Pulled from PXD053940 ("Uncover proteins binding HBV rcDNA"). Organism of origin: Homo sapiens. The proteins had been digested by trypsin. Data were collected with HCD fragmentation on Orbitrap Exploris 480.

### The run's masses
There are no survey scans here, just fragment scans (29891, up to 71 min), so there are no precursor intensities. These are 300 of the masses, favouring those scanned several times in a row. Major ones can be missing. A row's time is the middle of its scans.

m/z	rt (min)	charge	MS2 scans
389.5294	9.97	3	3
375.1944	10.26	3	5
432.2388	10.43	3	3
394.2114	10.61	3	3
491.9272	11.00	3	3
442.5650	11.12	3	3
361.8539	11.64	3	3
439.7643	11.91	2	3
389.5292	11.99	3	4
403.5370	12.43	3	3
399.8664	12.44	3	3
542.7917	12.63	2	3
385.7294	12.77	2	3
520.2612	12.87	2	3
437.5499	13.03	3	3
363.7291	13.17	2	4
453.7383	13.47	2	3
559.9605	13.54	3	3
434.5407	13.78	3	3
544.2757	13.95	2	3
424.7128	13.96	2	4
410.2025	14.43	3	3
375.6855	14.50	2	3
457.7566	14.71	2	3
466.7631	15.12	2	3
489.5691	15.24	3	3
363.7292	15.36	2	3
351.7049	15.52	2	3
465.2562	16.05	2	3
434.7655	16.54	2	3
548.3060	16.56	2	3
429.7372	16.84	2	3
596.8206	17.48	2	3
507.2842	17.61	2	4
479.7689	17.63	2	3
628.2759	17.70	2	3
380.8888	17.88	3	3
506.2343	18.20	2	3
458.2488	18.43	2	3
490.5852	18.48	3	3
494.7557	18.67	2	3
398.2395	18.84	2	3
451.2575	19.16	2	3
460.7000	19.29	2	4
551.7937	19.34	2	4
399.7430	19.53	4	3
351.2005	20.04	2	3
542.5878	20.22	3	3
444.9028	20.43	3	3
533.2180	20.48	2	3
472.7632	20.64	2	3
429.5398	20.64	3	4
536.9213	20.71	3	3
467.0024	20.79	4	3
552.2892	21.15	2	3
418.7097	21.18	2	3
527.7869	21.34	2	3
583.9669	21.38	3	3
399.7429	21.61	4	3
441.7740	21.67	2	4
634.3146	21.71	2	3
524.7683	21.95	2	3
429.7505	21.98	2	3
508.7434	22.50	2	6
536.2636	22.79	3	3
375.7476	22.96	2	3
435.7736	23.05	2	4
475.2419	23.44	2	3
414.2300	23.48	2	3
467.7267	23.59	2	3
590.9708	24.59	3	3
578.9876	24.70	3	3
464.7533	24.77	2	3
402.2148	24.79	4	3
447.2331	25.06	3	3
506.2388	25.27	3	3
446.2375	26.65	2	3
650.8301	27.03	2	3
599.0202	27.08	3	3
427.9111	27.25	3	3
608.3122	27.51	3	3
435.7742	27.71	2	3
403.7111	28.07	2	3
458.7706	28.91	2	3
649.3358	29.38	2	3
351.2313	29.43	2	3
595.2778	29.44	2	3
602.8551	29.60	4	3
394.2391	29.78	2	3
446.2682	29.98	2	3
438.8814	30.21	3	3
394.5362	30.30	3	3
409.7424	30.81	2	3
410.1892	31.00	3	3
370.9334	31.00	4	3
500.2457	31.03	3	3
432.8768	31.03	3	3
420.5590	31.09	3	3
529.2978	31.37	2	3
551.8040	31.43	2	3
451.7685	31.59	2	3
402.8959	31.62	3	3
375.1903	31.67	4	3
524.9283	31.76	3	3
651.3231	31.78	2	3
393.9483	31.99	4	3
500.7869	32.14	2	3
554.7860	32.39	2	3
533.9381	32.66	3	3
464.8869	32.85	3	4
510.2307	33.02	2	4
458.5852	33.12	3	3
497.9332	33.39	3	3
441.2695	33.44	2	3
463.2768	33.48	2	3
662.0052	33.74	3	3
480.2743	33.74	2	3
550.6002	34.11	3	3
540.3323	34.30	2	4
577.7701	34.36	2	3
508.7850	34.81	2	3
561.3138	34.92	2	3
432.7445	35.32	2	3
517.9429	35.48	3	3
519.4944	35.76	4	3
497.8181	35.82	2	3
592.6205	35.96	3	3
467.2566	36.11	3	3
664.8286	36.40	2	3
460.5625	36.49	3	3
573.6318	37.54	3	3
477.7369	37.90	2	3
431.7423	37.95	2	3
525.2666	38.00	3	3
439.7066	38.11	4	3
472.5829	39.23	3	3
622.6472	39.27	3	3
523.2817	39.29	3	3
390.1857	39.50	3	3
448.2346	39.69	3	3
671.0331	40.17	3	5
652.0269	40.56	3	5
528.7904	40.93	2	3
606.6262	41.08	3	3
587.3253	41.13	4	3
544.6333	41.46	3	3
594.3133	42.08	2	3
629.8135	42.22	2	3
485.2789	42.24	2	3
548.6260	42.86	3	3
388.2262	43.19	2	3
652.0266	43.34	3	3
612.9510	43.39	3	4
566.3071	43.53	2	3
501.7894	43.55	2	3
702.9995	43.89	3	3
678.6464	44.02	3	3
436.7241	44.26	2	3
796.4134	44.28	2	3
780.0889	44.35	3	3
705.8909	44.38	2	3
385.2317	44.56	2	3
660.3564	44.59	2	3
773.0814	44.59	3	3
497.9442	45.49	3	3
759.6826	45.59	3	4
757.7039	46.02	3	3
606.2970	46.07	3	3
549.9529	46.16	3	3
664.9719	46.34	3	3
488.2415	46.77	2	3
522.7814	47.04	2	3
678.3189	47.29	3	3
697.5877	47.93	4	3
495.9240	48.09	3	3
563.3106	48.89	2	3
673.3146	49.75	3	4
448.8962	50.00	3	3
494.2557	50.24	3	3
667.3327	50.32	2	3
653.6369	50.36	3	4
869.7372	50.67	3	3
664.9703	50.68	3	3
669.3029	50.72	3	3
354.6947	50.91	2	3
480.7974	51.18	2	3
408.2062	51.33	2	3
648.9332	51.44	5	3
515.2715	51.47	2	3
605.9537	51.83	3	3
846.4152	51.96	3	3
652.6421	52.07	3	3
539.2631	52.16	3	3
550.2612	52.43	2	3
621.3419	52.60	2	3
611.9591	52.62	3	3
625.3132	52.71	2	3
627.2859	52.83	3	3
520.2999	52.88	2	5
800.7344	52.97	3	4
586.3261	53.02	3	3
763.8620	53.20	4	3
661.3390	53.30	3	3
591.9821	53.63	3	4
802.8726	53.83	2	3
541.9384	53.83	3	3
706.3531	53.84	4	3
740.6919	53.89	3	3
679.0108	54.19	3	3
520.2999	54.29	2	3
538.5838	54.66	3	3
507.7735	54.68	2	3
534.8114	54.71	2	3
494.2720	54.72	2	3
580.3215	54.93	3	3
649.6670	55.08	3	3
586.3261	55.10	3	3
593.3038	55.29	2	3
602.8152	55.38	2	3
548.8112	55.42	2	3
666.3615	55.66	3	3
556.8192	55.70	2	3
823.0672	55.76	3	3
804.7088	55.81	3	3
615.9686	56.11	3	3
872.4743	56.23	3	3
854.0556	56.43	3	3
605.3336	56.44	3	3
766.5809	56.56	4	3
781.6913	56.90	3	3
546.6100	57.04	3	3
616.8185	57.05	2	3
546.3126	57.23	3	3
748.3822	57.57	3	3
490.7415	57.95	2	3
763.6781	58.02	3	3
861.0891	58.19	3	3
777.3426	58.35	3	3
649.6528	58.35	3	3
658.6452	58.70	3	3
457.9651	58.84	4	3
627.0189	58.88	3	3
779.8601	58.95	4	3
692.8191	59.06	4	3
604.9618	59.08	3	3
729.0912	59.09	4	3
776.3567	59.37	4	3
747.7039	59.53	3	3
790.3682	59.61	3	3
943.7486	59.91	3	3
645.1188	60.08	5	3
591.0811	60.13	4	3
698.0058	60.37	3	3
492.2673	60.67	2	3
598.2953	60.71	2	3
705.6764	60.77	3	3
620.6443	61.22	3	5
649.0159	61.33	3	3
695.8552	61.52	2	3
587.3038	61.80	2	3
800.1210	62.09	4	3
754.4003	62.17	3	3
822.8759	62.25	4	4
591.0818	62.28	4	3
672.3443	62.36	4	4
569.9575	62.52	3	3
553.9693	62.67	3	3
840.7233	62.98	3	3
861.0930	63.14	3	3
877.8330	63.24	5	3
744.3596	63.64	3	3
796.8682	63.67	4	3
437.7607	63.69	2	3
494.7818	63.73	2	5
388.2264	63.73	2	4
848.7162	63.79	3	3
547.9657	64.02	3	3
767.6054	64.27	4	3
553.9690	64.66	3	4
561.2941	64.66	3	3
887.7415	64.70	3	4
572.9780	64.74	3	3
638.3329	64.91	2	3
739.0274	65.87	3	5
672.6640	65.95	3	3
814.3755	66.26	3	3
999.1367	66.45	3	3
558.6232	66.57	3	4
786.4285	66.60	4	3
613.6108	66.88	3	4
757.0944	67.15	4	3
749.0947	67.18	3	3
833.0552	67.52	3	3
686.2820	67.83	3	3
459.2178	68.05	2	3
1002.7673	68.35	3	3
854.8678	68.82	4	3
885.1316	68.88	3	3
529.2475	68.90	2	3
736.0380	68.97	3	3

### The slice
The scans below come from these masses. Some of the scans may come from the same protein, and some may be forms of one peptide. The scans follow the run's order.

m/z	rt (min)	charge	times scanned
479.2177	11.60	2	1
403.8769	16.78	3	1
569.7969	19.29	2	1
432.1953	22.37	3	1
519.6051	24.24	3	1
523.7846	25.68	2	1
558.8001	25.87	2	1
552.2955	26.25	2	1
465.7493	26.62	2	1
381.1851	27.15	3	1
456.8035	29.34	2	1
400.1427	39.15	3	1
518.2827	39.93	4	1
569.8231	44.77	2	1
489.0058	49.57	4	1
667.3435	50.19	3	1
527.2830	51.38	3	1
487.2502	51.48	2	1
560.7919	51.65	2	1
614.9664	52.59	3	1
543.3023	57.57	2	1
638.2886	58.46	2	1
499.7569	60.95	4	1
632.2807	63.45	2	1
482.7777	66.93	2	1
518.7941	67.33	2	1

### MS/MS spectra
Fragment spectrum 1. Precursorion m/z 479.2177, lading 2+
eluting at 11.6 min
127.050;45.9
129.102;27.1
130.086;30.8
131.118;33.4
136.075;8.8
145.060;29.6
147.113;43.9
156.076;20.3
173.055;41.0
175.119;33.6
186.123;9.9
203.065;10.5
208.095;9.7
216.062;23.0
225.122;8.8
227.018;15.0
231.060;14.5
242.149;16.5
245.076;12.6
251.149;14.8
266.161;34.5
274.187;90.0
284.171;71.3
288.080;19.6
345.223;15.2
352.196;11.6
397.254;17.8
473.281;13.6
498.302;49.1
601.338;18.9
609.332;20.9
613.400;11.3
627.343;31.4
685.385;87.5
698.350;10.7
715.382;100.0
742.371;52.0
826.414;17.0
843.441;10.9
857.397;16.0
ID: (carb)-GDDETLHK (prob. 0.85); alternatively another sequence or form (prob. 0.15)
Protein: Myosin-10 (MYH10, P35580)
Annotation: {"y_1-H2O": 129.102, "y_1-NH3": 130.086, "y_1": 147.113, "b_2": 216.062, "y_2-H2O": 266.161, "y_2": 284.171, "TLH internal": 352.196, "y_3": 397.254, "y_4": 498.302, "y_5-H2O": 609.332, "y_5": 627.343, "y_6": 742.371, "y_7": 857.397}

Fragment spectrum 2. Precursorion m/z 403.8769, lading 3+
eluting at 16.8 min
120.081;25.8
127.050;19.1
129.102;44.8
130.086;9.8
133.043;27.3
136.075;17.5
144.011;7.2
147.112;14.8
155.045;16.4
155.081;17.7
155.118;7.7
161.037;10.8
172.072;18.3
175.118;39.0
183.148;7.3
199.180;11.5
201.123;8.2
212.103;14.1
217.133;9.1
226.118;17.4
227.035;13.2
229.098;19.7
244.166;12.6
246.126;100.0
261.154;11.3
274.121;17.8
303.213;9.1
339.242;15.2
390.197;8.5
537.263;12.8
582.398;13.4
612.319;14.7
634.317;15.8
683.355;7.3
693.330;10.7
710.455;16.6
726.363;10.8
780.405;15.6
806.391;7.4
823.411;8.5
ID: C(cam)IIPNHEK(carb)R (prob. 0.60); alternatively another sequence or form (prob. 0.40)
Protein: Myosin-10 (MYH10, P35580) (or a close relative), if the peptide is right
Annotation: {"a_1": 133.043, "y_1": 175.118, "a_2": 246.126, "b_2": 274.121, "y_4": 612.319, "y_5": 726.363, "y_6-NH3": 806.391, "y_6": 823.411}

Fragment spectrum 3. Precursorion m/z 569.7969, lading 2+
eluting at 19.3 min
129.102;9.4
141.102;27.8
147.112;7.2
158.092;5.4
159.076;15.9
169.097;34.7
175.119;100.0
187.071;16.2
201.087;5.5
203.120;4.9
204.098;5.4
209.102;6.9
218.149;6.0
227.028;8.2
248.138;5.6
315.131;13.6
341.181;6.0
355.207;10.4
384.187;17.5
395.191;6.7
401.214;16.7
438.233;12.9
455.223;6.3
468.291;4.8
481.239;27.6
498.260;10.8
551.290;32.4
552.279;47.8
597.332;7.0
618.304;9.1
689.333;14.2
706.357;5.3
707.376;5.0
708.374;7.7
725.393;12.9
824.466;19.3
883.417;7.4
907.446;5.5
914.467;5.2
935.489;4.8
ID: DAQVQELHAK (prob. 0.99)
Protein: Myosin-10 (MYH10, P35580)
Annotation: {"y_1-H2O": 129.102, "y_1": 147.112, "a_2": 159.076, "b_2": 187.071, "y_2": 218.149, "b_3": 315.131, "y_3": 355.207, "y_4": 468.291, "y_5": 597.332, "y_6-H2O": 707.376, "y_6-NH3": 708.374, "y_6": 725.393, "y_7": 824.466, "y_8-NH3": 935.489}

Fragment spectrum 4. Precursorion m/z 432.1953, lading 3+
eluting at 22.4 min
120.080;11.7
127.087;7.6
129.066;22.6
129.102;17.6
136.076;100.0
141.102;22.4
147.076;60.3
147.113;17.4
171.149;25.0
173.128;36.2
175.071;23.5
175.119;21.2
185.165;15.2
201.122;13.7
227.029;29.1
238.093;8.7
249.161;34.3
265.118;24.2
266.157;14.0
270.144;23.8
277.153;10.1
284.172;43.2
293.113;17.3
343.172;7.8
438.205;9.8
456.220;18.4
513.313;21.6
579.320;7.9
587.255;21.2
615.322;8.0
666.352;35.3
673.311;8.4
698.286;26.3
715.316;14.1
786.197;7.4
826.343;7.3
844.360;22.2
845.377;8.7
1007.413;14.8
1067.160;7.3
ID: SSLYEQMGDHK (prob. 0.99)
Protein: General transcription factor 3C polypeptide 3 (GTF3C3, Q9Y5Q9)
Annotation: {"y_1-H2O": 129.102, "immonium Y": 136.076, "a_2": 147.076, "y_1": 147.113, "SL-CO internal": 173.128, "b_2": 175.071, "SL internal": 201.122, "LY-CO internal": 249.161, "YE-CO internal": 265.118, "b_3-H2O": 270.144, "LY internal": 277.153, "y_2": 284.172, "YE internal": 293.113, "y_4-H2O": 438.205, "y_4": 456.220, "y_5": 587.255, "y_6-NH3": 698.286, "y_6": 715.316, "y_7-H2O": 826.343, "y_7": 844.360, "y_8": 1007.413}

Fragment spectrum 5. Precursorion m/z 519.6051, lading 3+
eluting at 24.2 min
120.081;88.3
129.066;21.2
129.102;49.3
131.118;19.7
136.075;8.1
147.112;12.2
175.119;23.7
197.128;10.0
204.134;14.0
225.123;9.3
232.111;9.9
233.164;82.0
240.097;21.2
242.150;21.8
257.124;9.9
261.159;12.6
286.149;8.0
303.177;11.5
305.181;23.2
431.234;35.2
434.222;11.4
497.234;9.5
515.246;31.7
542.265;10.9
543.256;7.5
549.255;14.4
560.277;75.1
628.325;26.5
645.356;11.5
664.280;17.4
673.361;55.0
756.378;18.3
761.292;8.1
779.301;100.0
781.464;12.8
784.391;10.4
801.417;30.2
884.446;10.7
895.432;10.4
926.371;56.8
ID: KQEELQQLEQQR (prob. 0.99)
Protein: Plectin (PLEC, Q15149)
Annotation: {"b_2-H2O^2": 120.081, "y_1": 175.119, "LQ internal": 242.150, "QQ internal": 257.124, "y_2-NH3": 286.149, "y_2": 303.177, "y_3": 431.234, "b_4-H2O": 497.234, "b_4": 515.246, "y_4-H2O": 542.265, "y_4-NH3": 543.256, "y_4": 560.277, "b_5": 628.325, "y_5": 673.361, "b_6": 756.378, "y_6-NH3": 784.391, "y_6": 801.417, "b_7": 884.446}
Probable co-eluting peptide: LFDDDETGK, charge 2, m/z 520.23; its peaks: y_1 147.112, y_2 204.134, b_2 261.159, y_3 305.181, y_4 434.222, y_6 664.280, y_7 779.301, y_8 926.371

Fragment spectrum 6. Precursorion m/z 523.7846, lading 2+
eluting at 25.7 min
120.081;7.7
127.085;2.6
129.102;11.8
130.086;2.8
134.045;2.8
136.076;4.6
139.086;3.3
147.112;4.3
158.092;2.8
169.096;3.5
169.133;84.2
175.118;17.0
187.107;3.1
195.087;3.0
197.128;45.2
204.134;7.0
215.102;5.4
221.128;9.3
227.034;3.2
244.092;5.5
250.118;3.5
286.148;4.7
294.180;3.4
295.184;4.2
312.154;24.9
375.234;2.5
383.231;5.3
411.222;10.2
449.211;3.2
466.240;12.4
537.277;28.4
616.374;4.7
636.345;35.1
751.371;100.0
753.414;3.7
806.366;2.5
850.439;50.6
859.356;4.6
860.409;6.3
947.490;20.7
ID: VPVDVAYQR (prob. 0.99)
Protein: Plectin (PLEC, Q15149) (or a close relative)
Annotation: {"immonium Y": 136.076, "y_1-NH3": 158.092, "a_2": 169.133, "y_1": 175.118, "VD-CO internal": 187.107, "b_2": 197.128, "VD internal": 215.102, "y_2-NH3": 286.148, "PVD internal": 312.154, "a_4": 383.231, "b_4": 411.222, "y_3-NH3": 449.211, "y_3": 466.240, "y_4": 537.277, "y_5": 636.345, "y_6": 751.371, "y_7": 850.439, "y_8": 947.490}

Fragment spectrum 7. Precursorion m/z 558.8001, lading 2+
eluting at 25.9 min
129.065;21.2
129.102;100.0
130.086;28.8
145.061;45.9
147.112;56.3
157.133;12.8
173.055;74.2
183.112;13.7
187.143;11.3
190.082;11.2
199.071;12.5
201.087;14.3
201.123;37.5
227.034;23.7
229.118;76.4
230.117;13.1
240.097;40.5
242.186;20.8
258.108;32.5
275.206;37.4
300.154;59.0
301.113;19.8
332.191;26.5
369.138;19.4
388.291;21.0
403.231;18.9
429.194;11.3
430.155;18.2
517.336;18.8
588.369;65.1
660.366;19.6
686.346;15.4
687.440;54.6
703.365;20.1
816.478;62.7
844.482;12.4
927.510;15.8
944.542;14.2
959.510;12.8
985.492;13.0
ID: (carb)-EQEVAELKK (prob. 0.90)
Protein: Myosin-10 (MYH10, P35580)
Annotation: {"y_1-H2O": 129.102, "y_1-NH3": 130.086, "a_1": 145.061, "y_1": 147.112, "b_1": 173.055, "AE internal": 201.087, "EV-CO internal": 201.123, "EV internal": 229.118, "QE-H2O internal": 240.097, "LK internal": 242.186, "QE internal": 258.108, "y_2": 275.206, "EVA internal": 300.154, "b_2": 301.113, "y_3": 388.291, "EVAE internal": 429.194, "b_3": 430.155, "y_4": 517.336, "y_5": 588.369, "y_6": 687.440, "y_7": 816.478, "y_8-NH3": 927.510, "y_8": 944.542}

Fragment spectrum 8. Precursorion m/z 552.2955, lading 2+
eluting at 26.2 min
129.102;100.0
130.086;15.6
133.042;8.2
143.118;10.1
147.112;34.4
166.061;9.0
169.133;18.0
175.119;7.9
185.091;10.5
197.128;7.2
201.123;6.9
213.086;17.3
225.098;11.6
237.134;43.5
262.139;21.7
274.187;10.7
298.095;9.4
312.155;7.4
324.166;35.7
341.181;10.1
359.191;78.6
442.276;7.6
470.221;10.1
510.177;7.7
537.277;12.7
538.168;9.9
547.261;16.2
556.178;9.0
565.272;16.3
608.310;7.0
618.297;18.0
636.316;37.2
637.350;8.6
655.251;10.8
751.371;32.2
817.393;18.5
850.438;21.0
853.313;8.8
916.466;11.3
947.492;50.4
Relative to scan 6, the neutral mass is about 57.02 Da heavier. The peaks in common include that scan's y_1, y_4, y_6, y_7 and y_8.
ID: (cam)-VPVDVAYQR (prob. 0.90)
Protein: Plectin (PLEC, Q15149) (or a close relative)
Annotation: {"a_1": 129.102, "y_1": 175.119, "PVD internal": 312.155, "y_4": 537.277, "y_6": 751.371, "y_7": 850.438, "y_8": 947.492}

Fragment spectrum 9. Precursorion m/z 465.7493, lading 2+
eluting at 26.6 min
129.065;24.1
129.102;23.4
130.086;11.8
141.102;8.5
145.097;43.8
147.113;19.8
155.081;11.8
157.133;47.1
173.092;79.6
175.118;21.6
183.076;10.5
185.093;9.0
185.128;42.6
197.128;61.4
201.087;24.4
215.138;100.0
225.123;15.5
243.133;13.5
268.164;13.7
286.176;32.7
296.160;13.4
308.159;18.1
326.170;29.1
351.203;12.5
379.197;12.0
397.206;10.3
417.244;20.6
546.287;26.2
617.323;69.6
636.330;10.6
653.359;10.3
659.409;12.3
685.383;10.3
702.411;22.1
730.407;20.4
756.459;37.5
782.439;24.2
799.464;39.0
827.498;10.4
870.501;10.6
ID: EAIAELER (prob. 0.99)
Protein: Plectin (PLEC, Q15149)
Annotation: {"a_2": 173.092, "y_1": 175.118, "b_2-H2O": 183.076, "b_2": 201.087, "a_3": 286.176, "b_3-H2O": 296.160, "y_3": 417.244, "y_4": 546.287, "y_5": 617.323, "y_6": 730.407}

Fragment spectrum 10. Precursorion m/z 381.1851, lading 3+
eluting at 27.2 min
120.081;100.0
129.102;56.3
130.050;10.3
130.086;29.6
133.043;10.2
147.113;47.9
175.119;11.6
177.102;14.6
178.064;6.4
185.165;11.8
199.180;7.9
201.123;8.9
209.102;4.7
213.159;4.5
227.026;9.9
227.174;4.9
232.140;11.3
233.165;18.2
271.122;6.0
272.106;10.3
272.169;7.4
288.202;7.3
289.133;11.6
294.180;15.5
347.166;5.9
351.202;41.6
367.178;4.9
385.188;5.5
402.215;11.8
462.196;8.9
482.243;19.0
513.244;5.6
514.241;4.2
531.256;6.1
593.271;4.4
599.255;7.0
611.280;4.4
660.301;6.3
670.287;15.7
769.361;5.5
ID: C(cam)KLEEMGFK (prob. 0.99)
Protein: Septin-11 (SEPTIN11, Q9NVA2) (or a close relative)
Annotation: {"immonium F": 120.081, "y_1-H2O": 129.102, "y_1-NH3": 130.086, "a_1": 133.043, "y_1": 147.113, "b_2-H2O": 271.122, "b_2-NH3": 272.106, "b_2": 289.133, "y_2": 294.180, "y_3": 351.202, "b_3-NH3": 385.188, "b_3": 402.215, "y_4": 482.243, "b_4-H2O": 513.244, "b_4": 531.256, "y_5-H2O": 593.271, "y_5": 611.280, "b_5": 660.301}

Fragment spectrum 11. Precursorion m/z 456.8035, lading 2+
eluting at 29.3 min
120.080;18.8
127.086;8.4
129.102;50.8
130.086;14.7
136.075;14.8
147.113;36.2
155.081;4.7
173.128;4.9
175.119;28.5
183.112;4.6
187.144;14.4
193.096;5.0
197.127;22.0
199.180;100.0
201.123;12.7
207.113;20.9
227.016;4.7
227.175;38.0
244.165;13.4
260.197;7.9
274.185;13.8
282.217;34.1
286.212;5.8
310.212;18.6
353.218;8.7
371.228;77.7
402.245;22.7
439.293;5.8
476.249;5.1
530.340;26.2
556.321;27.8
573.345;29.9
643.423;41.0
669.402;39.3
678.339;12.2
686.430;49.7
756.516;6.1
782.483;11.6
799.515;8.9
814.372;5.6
ID: LLIK(carb)QVR (prob. 0.90)
Protein: Myosin-10 (MYH10, P35580)
Annotation: {"y_1": 175.119, "a_2": 199.180, "b_2": 227.175, "y_2": 274.185, "y_3": 402.245, "y_4-NH3": 556.321, "y_4": 573.345, "y_5-NH3": 669.402, "y_5": 686.430, "y_6-NH3": 782.483, "y_6": 799.515}

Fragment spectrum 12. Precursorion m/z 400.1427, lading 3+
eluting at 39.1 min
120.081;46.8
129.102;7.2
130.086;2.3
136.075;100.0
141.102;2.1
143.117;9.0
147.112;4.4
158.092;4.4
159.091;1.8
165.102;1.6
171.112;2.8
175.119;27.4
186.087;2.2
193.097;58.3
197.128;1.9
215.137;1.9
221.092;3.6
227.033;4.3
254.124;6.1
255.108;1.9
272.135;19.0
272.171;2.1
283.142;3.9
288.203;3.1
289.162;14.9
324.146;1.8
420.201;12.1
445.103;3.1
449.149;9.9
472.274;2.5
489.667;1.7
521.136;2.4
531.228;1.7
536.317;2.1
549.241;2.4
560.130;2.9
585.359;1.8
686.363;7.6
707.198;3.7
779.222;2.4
ID: GYFDEEMNR + a calcium ion in place of two protons (+37.947 Da) (site open) (prob. 0.90)
Protein: Plectin (PLEC, Q15149) (or a close relative)
Annotation: {"immonium F": 120.081, "immonium Y": 136.075, "y_1-NH3": 158.092, "y_1": 175.119, "a_2": 193.097, "b_2": 221.092, "y_2-NH3": 272.135, "y_2": 289.162, "y_3": 420.201, "y_7^2": 489.667, "b_4": 521.136, "y_4-H2O": 531.228, "y_4": 549.241, "b_6": 779.222}

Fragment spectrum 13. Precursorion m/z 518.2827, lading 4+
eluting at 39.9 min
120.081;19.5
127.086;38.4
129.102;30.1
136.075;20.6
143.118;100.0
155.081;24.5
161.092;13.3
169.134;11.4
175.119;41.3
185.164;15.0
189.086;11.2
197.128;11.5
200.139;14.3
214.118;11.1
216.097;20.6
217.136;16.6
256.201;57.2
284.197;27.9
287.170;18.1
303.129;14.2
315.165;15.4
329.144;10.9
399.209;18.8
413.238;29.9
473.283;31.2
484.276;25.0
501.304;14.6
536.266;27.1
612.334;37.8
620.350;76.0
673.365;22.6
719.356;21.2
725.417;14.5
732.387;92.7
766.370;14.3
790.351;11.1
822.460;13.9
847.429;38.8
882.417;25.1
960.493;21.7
ID: (cam)-LLEAQIATGGVIDPVHSHR (prob. 0.75); alternatively another sequence or form (prob. 0.25)
Protein: Plectin (PLEC, Q15149) (or a close relative), if the peptide is right
Annotation: {"a_1": 143.118, "PV-CO internal": 169.134, "y_1": 175.119, "PV internal": 197.128, "GGV internal": 214.118, "TGG internal": 216.097, "a_2": 256.201, "b_2": 284.197, "TGGV internal": 315.165, "EAQ internal": 329.144, "y_3": 399.209, "b_3": 413.238, "b_4": 484.276, "y_4": 536.266, "b_5": 612.334, "b_6": 725.417, "y_6": 732.387, "y_8": 960.493}

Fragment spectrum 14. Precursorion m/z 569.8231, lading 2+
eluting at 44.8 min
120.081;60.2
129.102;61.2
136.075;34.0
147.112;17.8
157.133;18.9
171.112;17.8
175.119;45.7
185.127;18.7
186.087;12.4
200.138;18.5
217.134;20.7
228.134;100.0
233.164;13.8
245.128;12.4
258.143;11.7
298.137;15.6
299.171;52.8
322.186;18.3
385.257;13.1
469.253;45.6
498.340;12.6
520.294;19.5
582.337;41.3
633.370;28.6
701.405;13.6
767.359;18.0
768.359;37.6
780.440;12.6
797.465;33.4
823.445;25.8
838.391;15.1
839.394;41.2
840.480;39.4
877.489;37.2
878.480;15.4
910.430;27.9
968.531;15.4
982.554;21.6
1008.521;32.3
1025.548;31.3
ID: IGQSK(carb)IFFR (prob. 0.90)
Protein: Myosin-10 (MYH10, P35580) (or a close relative)
Annotation: {"immonium F": 120.081, "b_2": 171.112, "y_1": 175.119, "b_3": 299.171, "y_2": 322.186, "y_3": 469.253, "y_4": 582.337, "y_6-NH3": 823.445, "y_6": 840.480, "y_7": 968.531, "y_8-NH3": 1008.521, "y_8": 1025.548}

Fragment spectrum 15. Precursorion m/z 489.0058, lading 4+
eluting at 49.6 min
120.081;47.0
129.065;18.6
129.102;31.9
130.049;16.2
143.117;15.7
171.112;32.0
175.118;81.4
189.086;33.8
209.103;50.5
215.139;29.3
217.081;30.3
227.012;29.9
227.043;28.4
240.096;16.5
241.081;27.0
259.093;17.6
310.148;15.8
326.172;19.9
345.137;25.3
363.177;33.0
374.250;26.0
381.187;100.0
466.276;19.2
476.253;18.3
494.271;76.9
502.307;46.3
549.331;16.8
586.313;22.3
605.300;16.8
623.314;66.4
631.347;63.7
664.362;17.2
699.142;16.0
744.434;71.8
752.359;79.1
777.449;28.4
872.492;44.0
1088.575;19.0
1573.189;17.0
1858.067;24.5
ID: HATALEELSEQLEQAKR (prob. 0.99)
Protein: Myosin-10 (MYH10, P35580)
Annotation: {"y_1": 175.118, "SE-CO internal": 189.086, "b_2": 209.103, "SE internal": 217.081, "EE-H2O internal": 241.081, "EE internal": 259.093, "b_3": 310.148, "SEQ internal": 345.137, "b_4-H2O": 363.177, "y_3": 374.250, "b_4": 381.187, "a_5": 466.276, "b_5": 494.271, "y_4": 502.307, "b_6": 623.314, "y_5": 631.347, "y_6": 744.434, "b_7": 752.359, "y_7": 872.492, "y_9": 1088.575}

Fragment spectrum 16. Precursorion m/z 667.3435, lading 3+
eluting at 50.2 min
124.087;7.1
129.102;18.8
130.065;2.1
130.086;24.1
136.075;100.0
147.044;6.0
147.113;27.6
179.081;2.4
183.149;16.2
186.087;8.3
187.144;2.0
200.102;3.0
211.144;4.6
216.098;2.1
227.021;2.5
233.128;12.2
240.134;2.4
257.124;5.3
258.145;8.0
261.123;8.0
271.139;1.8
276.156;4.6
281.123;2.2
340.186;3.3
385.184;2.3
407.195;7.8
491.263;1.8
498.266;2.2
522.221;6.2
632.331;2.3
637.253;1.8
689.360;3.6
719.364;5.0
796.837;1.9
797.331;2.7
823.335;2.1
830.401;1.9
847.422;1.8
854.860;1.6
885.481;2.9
ID: (carb)-AAAQLLQSQAQQSGAQQTK (prob. 0.35); alternatively another sequence or form (prob. 0.65)
Protein: Septin-11 (SEPTIN11, Q9NVA2), if the peptide is right
Annotation: {"y_1-H2O": 129.102, "y_1-NH3": 130.086, "y_1": 147.113, "b_2": 186.087, "SGA internal": 216.098, "b_3": 257.124, "AAQ internal": 271.139, "b_4": 385.184, "b_5": 498.266, "y_6": 632.331, "y_7": 719.364, "y_8-NH3": 830.401, "y_8": 847.422}

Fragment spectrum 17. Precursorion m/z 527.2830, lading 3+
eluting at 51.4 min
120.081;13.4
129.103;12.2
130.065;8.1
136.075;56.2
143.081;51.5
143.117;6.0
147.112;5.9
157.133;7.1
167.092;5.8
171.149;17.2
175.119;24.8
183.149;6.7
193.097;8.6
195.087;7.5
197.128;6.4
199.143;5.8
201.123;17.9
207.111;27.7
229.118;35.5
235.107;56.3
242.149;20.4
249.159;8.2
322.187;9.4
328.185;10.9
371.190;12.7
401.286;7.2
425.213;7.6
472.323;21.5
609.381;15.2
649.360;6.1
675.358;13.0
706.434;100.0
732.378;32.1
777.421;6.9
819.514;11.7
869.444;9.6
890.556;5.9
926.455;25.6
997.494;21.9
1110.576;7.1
ID: (carb)-VVEVLAGHGHLYSR (prob. 0.85); alternatively another sequence or form (prob. 0.15)
Protein: Fatty acid synthase (FASN, P49327)
Annotation: {"immonium Y": 136.075, "b_1": 143.081, "y_1": 175.119, "b_2": 242.149, "VEV internal": 328.185, "b_3": 371.190, "y_3": 425.213, "y_5": 675.358, "y_6": 732.378, "y_7": 869.444, "y_8": 926.455, "y_9": 997.494, "y_10": 1110.576}

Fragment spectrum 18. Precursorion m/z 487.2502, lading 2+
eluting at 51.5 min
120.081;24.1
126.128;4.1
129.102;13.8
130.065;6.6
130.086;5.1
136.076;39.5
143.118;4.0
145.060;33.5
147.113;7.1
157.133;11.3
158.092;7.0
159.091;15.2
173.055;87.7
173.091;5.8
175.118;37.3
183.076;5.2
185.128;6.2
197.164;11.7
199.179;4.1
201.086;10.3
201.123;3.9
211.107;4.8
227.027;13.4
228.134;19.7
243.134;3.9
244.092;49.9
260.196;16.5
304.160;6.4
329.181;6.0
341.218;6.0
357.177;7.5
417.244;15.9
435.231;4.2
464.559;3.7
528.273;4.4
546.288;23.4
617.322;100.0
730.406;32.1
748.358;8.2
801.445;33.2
Against scan 9, the neutral mass is about 43.00 Da heavier. Shared peaks include scan 9's y_1, y_3, y_4, y_5 and y_6. Moved by the same mass: scan 9's b_2 to 244.092.
ID: (carb)-EAIAELER (prob. 0.90)
Protein: Plectin (PLEC, Q15149)
Annotation: {"a_1": 145.060, "AI-CO internal": 157.133, "y_1-NH3": 158.092, "b_1": 173.055, "AE-CO internal": 173.091, "y_1": 175.118, "AE-H2O internal": 183.076, "AI internal": 185.128, "AE internal": 201.086, "EL internal": 243.134, "b_2": 244.092, "y_2": 304.160, "a_3": 329.181, "b_3": 357.177, "y_3": 417.244, "y_4-H2O": 528.273, "y_4": 546.288, "y_5": 617.322, "y_6": 730.406, "y_7": 801.445}

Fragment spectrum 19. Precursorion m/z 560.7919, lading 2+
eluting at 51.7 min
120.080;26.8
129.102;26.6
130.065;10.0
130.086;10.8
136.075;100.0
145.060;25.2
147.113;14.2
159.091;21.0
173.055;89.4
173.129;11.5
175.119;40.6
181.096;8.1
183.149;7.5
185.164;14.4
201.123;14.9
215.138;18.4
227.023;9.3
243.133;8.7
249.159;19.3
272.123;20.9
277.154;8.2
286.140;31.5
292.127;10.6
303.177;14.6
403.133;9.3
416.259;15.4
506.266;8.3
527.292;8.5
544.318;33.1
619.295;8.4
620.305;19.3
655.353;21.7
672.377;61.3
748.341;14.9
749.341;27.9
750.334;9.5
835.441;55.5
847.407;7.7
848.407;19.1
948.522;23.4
ID: (carb)-ELYQQLQR (prob. 0.90)
Protein: Plectin (PLEC, Q15149)
Annotation: {"immonium Y": 136.075, "a_1": 145.060, "b_1": 173.055, "y_1": 175.119, "LY-CO internal": 249.159, "LY internal": 277.154, "b_2": 286.140, "YQ internal": 292.127, "y_2": 303.177, "y_3": 416.259, "y_4-NH3": 527.292, "y_4": 544.318, "y_5-NH3": 655.353, "y_5": 672.377, "y_6": 835.441, "y_7": 948.522}

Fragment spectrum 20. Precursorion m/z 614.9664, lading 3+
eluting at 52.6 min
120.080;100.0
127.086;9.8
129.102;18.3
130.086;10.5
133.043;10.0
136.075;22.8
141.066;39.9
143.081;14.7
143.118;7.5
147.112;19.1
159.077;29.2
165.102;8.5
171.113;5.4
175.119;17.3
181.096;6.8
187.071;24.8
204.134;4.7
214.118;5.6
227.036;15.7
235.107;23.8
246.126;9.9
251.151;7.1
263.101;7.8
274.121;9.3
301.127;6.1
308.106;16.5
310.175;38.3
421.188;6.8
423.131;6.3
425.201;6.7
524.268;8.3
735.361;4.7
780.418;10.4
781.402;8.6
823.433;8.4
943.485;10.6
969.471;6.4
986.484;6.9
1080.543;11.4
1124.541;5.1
ID: ADFC(cam)IIHYAGK(carb)VDYK (prob. 0.30); alternatively (carb)-ADFC(cam)IIHYAGKVDYK (prob. 0.30); alternatively another sequence or form (prob. 0.40)
Too few site-determining ions to place the modification firmly.
Protein: Myosin-10 (MYH10, P35580) (or a close relative), if the peptide is right
Annotation, taking the likeliest candidate: {"immonium F": 120.080, "y_1-H2O": 129.102, "y_1-NH3": 130.086, "immonium C(cam)": 133.043, "immonium Y": 136.075, "y_1": 147.112, "a_2": 159.077, "b_2": 187.071, "YA internal": 235.107, "C(cam)I-CO internal": 246.126, "IH internal": 251.151, "DF internal": 263.101, "C(cam)I internal": 274.121, "HY internal": 301.127, "FC(cam) internal": 308.106, "y_2": 310.175, "FC(cam)I internal": 421.188, "DFC(cam) internal": 423.131, "y_3": 425.201, "y_4": 524.268, "y_6-NH3": 735.361, "y_7": 823.433, "y_8-NH3": 969.471, "y_8": 986.484}

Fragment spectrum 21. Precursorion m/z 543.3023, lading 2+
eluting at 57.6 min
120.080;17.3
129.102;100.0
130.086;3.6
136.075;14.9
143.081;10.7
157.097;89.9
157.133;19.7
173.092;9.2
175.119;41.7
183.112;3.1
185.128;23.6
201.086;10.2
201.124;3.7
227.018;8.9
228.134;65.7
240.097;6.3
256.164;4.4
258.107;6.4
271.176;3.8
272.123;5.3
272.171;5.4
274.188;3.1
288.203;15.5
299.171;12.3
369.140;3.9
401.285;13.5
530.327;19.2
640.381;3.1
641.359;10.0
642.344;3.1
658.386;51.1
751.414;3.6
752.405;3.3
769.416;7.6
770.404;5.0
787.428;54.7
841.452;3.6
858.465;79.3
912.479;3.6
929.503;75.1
ID: (carb)-LAAEQELIR (prob. 0.85); alternatively another sequence or form (prob. 0.15)
Protein: Plectin (PLEC, Q15149)
Annotation: {"a_1": 129.102, "AA internal": 143.081, "b_1": 157.097, "AE-CO internal": 173.092, "y_1": 175.119, "AE internal": 201.086, "b_2": 228.134, "EQ-H2O internal": 240.097, "EQ internal": 258.107, "a_3": 271.176, "AAE internal": 272.123, "y_2": 288.203, "b_3": 299.171, "y_3": 401.285, "y_4": 530.327, "y_5-H2O": 640.381, "y_5-NH3": 641.359, "y_5": 658.386, "y_6-H2O": 769.416, "y_6-NH3": 770.404, "y_6": 787.428, "y_7": 858.465, "y_8-NH3": 912.479, "y_8": 929.503}

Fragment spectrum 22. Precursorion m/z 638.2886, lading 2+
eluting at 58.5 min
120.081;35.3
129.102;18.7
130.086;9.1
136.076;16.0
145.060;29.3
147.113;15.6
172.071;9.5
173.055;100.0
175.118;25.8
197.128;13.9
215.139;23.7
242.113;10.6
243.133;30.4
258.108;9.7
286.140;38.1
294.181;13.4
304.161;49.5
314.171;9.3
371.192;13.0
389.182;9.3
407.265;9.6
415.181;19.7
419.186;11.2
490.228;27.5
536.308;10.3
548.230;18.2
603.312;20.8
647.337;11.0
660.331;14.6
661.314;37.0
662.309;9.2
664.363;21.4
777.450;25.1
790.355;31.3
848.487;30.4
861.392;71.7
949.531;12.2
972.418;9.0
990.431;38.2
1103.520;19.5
ID: (carb)-ELEAELEDER (prob. 0.90)
Protein: Myosin-10 (MYH10, P35580)
Annotation: {"a_1": 145.060, "b_1": 173.055, "y_1": 175.118, "LE-CO internal": 215.139, "LE internal": 243.133, "b_2": 286.140, "y_2": 304.161, "LEA internal": 314.171, "b_3": 415.181, "y_3": 419.186, "y_4": 548.230, "y_5": 661.314, "y_6": 790.355, "y_7": 861.392, "b_8": 972.418, "y_8": 990.431, "y_9": 1103.520}

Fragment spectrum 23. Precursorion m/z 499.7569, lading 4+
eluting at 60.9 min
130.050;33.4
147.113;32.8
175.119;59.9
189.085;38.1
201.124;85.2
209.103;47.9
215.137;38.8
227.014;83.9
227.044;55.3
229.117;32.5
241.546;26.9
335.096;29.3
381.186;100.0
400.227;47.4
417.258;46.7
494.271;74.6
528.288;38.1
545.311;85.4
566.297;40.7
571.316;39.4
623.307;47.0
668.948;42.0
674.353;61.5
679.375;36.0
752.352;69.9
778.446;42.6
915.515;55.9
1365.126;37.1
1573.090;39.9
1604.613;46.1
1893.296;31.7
Against scan 15, the neutral mass is about 43.00 Da heavier. Recurring here: that scan's b_2, b_4, b_5, b_6, b_7 and y_1. Moved by the same mass: that scan's y_3 to 417.258, y_4 to 545.311, y_5 to 674.353, y_7 to 915.515.
ID: HATALEELSEQLEQAK(carb)R (prob. 0.90)
Protein: Myosin-10 (MYH10, P35580)
Annotation: {"y_1": 175.119, "LS internal": 201.124, "b_2": 209.103, "b_4": 381.186, "y_3-NH3": 400.227, "y_3": 417.258, "b_5": 494.271, "y_4-NH3": 528.288, "y_4": 545.311, "y_9^2": 566.297, "b_6": 623.307, "y_5": 674.353, "b_7": 752.352, "y_7": 915.515}

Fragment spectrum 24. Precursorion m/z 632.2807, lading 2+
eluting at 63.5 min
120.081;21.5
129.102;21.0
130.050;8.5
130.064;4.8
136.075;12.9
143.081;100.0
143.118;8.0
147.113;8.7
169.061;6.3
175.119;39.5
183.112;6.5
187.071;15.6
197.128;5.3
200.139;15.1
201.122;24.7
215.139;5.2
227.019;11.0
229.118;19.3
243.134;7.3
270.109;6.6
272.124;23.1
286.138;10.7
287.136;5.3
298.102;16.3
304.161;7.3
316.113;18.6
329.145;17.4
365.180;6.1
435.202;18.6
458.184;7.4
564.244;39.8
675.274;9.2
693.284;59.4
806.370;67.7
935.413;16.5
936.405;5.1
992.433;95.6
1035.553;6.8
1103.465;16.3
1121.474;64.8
ID: (carb)-VEGELEEMER (prob. 0.90)
Protein: Myosin-10 (MYH10, P35580)
Annotation: {"b_1": 143.081, "EG-H2O internal": 169.061, "y_1": 175.119, "EG internal": 187.071, "EL-CO internal": 215.139, "EL internal": 243.134, "b_2": 272.124, "y_2-NH3": 287.136, "EGE-H2O internal": 298.102, "y_2": 304.161, "EGE internal": 316.113, "b_3": 329.145, "y_3": 435.202, "b_4": 458.184, "y_4": 564.244, "y_5-H2O": 675.274, "y_5": 693.284, "y_6": 806.370, "y_7": 935.413, "y_8": 992.433, "y_9-H2O": 1103.465, "y_9": 1121.474}

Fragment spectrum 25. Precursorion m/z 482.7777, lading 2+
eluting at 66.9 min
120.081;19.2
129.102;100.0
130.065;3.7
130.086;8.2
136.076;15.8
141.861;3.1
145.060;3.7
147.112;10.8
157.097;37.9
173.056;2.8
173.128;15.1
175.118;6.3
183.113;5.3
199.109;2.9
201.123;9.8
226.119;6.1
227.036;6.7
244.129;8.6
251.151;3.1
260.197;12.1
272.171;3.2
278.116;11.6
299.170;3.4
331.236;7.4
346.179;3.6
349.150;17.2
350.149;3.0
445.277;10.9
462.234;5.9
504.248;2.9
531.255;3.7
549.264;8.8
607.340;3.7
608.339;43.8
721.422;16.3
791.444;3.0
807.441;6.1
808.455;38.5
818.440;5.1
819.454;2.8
ID: (carb)-LSIYNALK (prob. 0.90)
Protein: Plectin (PLEC, Q15149)
Annotation: {"a_1": 129.102, "y_1-NH3": 130.086, "immonium Y": 136.076, "y_1": 147.112, "b_1": 157.097, "SI-CO internal": 173.128, "SI-H2O internal": 183.113, "SI internal": 201.123, "b_2-H2O": 226.119, "b_2": 244.129, "y_2": 260.197, "YN internal": 278.116, "NAL internal": 299.170, "y_3": 331.236, "YNA internal": 349.150, "y_4": 445.277, "IYNA internal": 462.234, "y_5": 608.339, "y_6": 721.422, "y_7": 808.455, "b_7": 818.440}

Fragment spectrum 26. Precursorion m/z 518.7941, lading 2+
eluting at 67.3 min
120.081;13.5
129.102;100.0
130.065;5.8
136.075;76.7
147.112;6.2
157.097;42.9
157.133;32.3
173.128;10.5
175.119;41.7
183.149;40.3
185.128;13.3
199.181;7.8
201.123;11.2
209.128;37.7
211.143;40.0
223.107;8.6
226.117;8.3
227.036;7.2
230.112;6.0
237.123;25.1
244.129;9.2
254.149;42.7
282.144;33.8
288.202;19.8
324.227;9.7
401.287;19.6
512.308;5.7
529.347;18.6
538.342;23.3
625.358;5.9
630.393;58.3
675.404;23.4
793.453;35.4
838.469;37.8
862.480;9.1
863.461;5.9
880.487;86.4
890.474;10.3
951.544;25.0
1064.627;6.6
ID: (carb)-LSYTQLLR (prob. 0.90)
Protein: Plectin (PLEC, Q15149)
Annotation: {"a_1": 129.102, "immonium Y": 136.075, "b_1": 157.097, "y_1": 175.119, "b_2-H2O": 226.117, "TQ internal": 230.112, "b_2": 244.129, "y_2": 288.202, "y_3": 401.287, "y_4": 529.347, "y_5": 630.393, "y_6": 793.453, "y_7-NH3": 863.461, "y_7": 880.487}

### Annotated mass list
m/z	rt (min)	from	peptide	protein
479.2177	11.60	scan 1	(carb)-GDDETLHK	MYH10
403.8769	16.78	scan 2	C(cam)IIPNHEK(carb)R (uncertain)	MYH10 (or a close relative), if the peptide is right
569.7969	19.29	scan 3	DAQVQELHAK	MYH10
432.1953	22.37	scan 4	SSLYEQMGDHK	GTF3C3
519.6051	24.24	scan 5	KQEELQQLEQQR	PLEC
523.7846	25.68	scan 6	VPVDVAYQR	PLEC (or a close relative)
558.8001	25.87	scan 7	(carb)-EQEVAELKK	MYH10
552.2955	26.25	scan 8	(cam)-VPVDVAYQR	PLEC (or a close relative)
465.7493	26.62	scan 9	EAIAELER	PLEC
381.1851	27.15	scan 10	C(cam)KLEEMGFK	SEPTIN11 (or a close relative)
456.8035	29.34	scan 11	LLIK(carb)QVR	MYH10
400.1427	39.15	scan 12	GYFDEEMNR and a calcium ion in place of two protons (+37.947 Da), position not fixed by the fragments	PLEC (or a close relative)
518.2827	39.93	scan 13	(cam)-LLEAQIATGGVIDPVHSHR (uncertain)	PLEC (or a close relative), if the peptide is right
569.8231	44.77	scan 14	IGQSK(carb)IFFR	MYH10 (or a close relative)
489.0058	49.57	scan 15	HATALEELSEQLEQAKR	MYH10
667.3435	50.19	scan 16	(carb)-AAAQLLQSQAQQSGAQQTK (only a guess)	SEPTIN11, if the peptide is right
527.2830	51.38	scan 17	(carb)-VVEVLAGHGHLYSR	FASN
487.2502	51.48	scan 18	(carb)-EAIAELER	PLEC
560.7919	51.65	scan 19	(carb)-ELYQQLQR	PLEC
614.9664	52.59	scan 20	ADFC(cam)IIHYAGK(carb)VDYK (only a guess)	MYH10 (or a close relative), if the peptide is right
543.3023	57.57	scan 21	(carb)-LAAEQELIR	PLEC
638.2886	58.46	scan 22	(carb)-ELEAELEDER	MYH10
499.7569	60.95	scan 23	HATALEELSEQLEQAK(carb)R	MYH10
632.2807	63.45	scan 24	(carb)-VEGELEEMER	MYH10
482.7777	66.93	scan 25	(carb)-LSIYNALK	PLEC
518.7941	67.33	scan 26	(carb)-LSYTQLLR	PLEC

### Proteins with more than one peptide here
- Scans 1, 3, 7, 11, 14, 15, 22, 23 and 24: 8 peptides of Myosin-10 (MYH10, P35580). These scans cover residues 763-771, 871-880, 1099-1106, 1173-1181, 1201-1217, 1258-1267 and 1593-1609 of its 1976 residues. 1 of the peptides could also come from a close relative. Scans 2 and 20 may belong here too.
- Scans 5, 6, 8, 9, 12, 18, 19, 21, 25 and 26: 8 peptides of Plectin (PLEC, Q15149). These scans cover residues 1846-1854, 2587-2594, 2706-2717, 2970-2978, 3132-3139, 3175-3182, 3620-3628 and 3992-3999 of its 4684 residues. 2 of the peptides could also come from a close relative. Scan 13 may belong here too.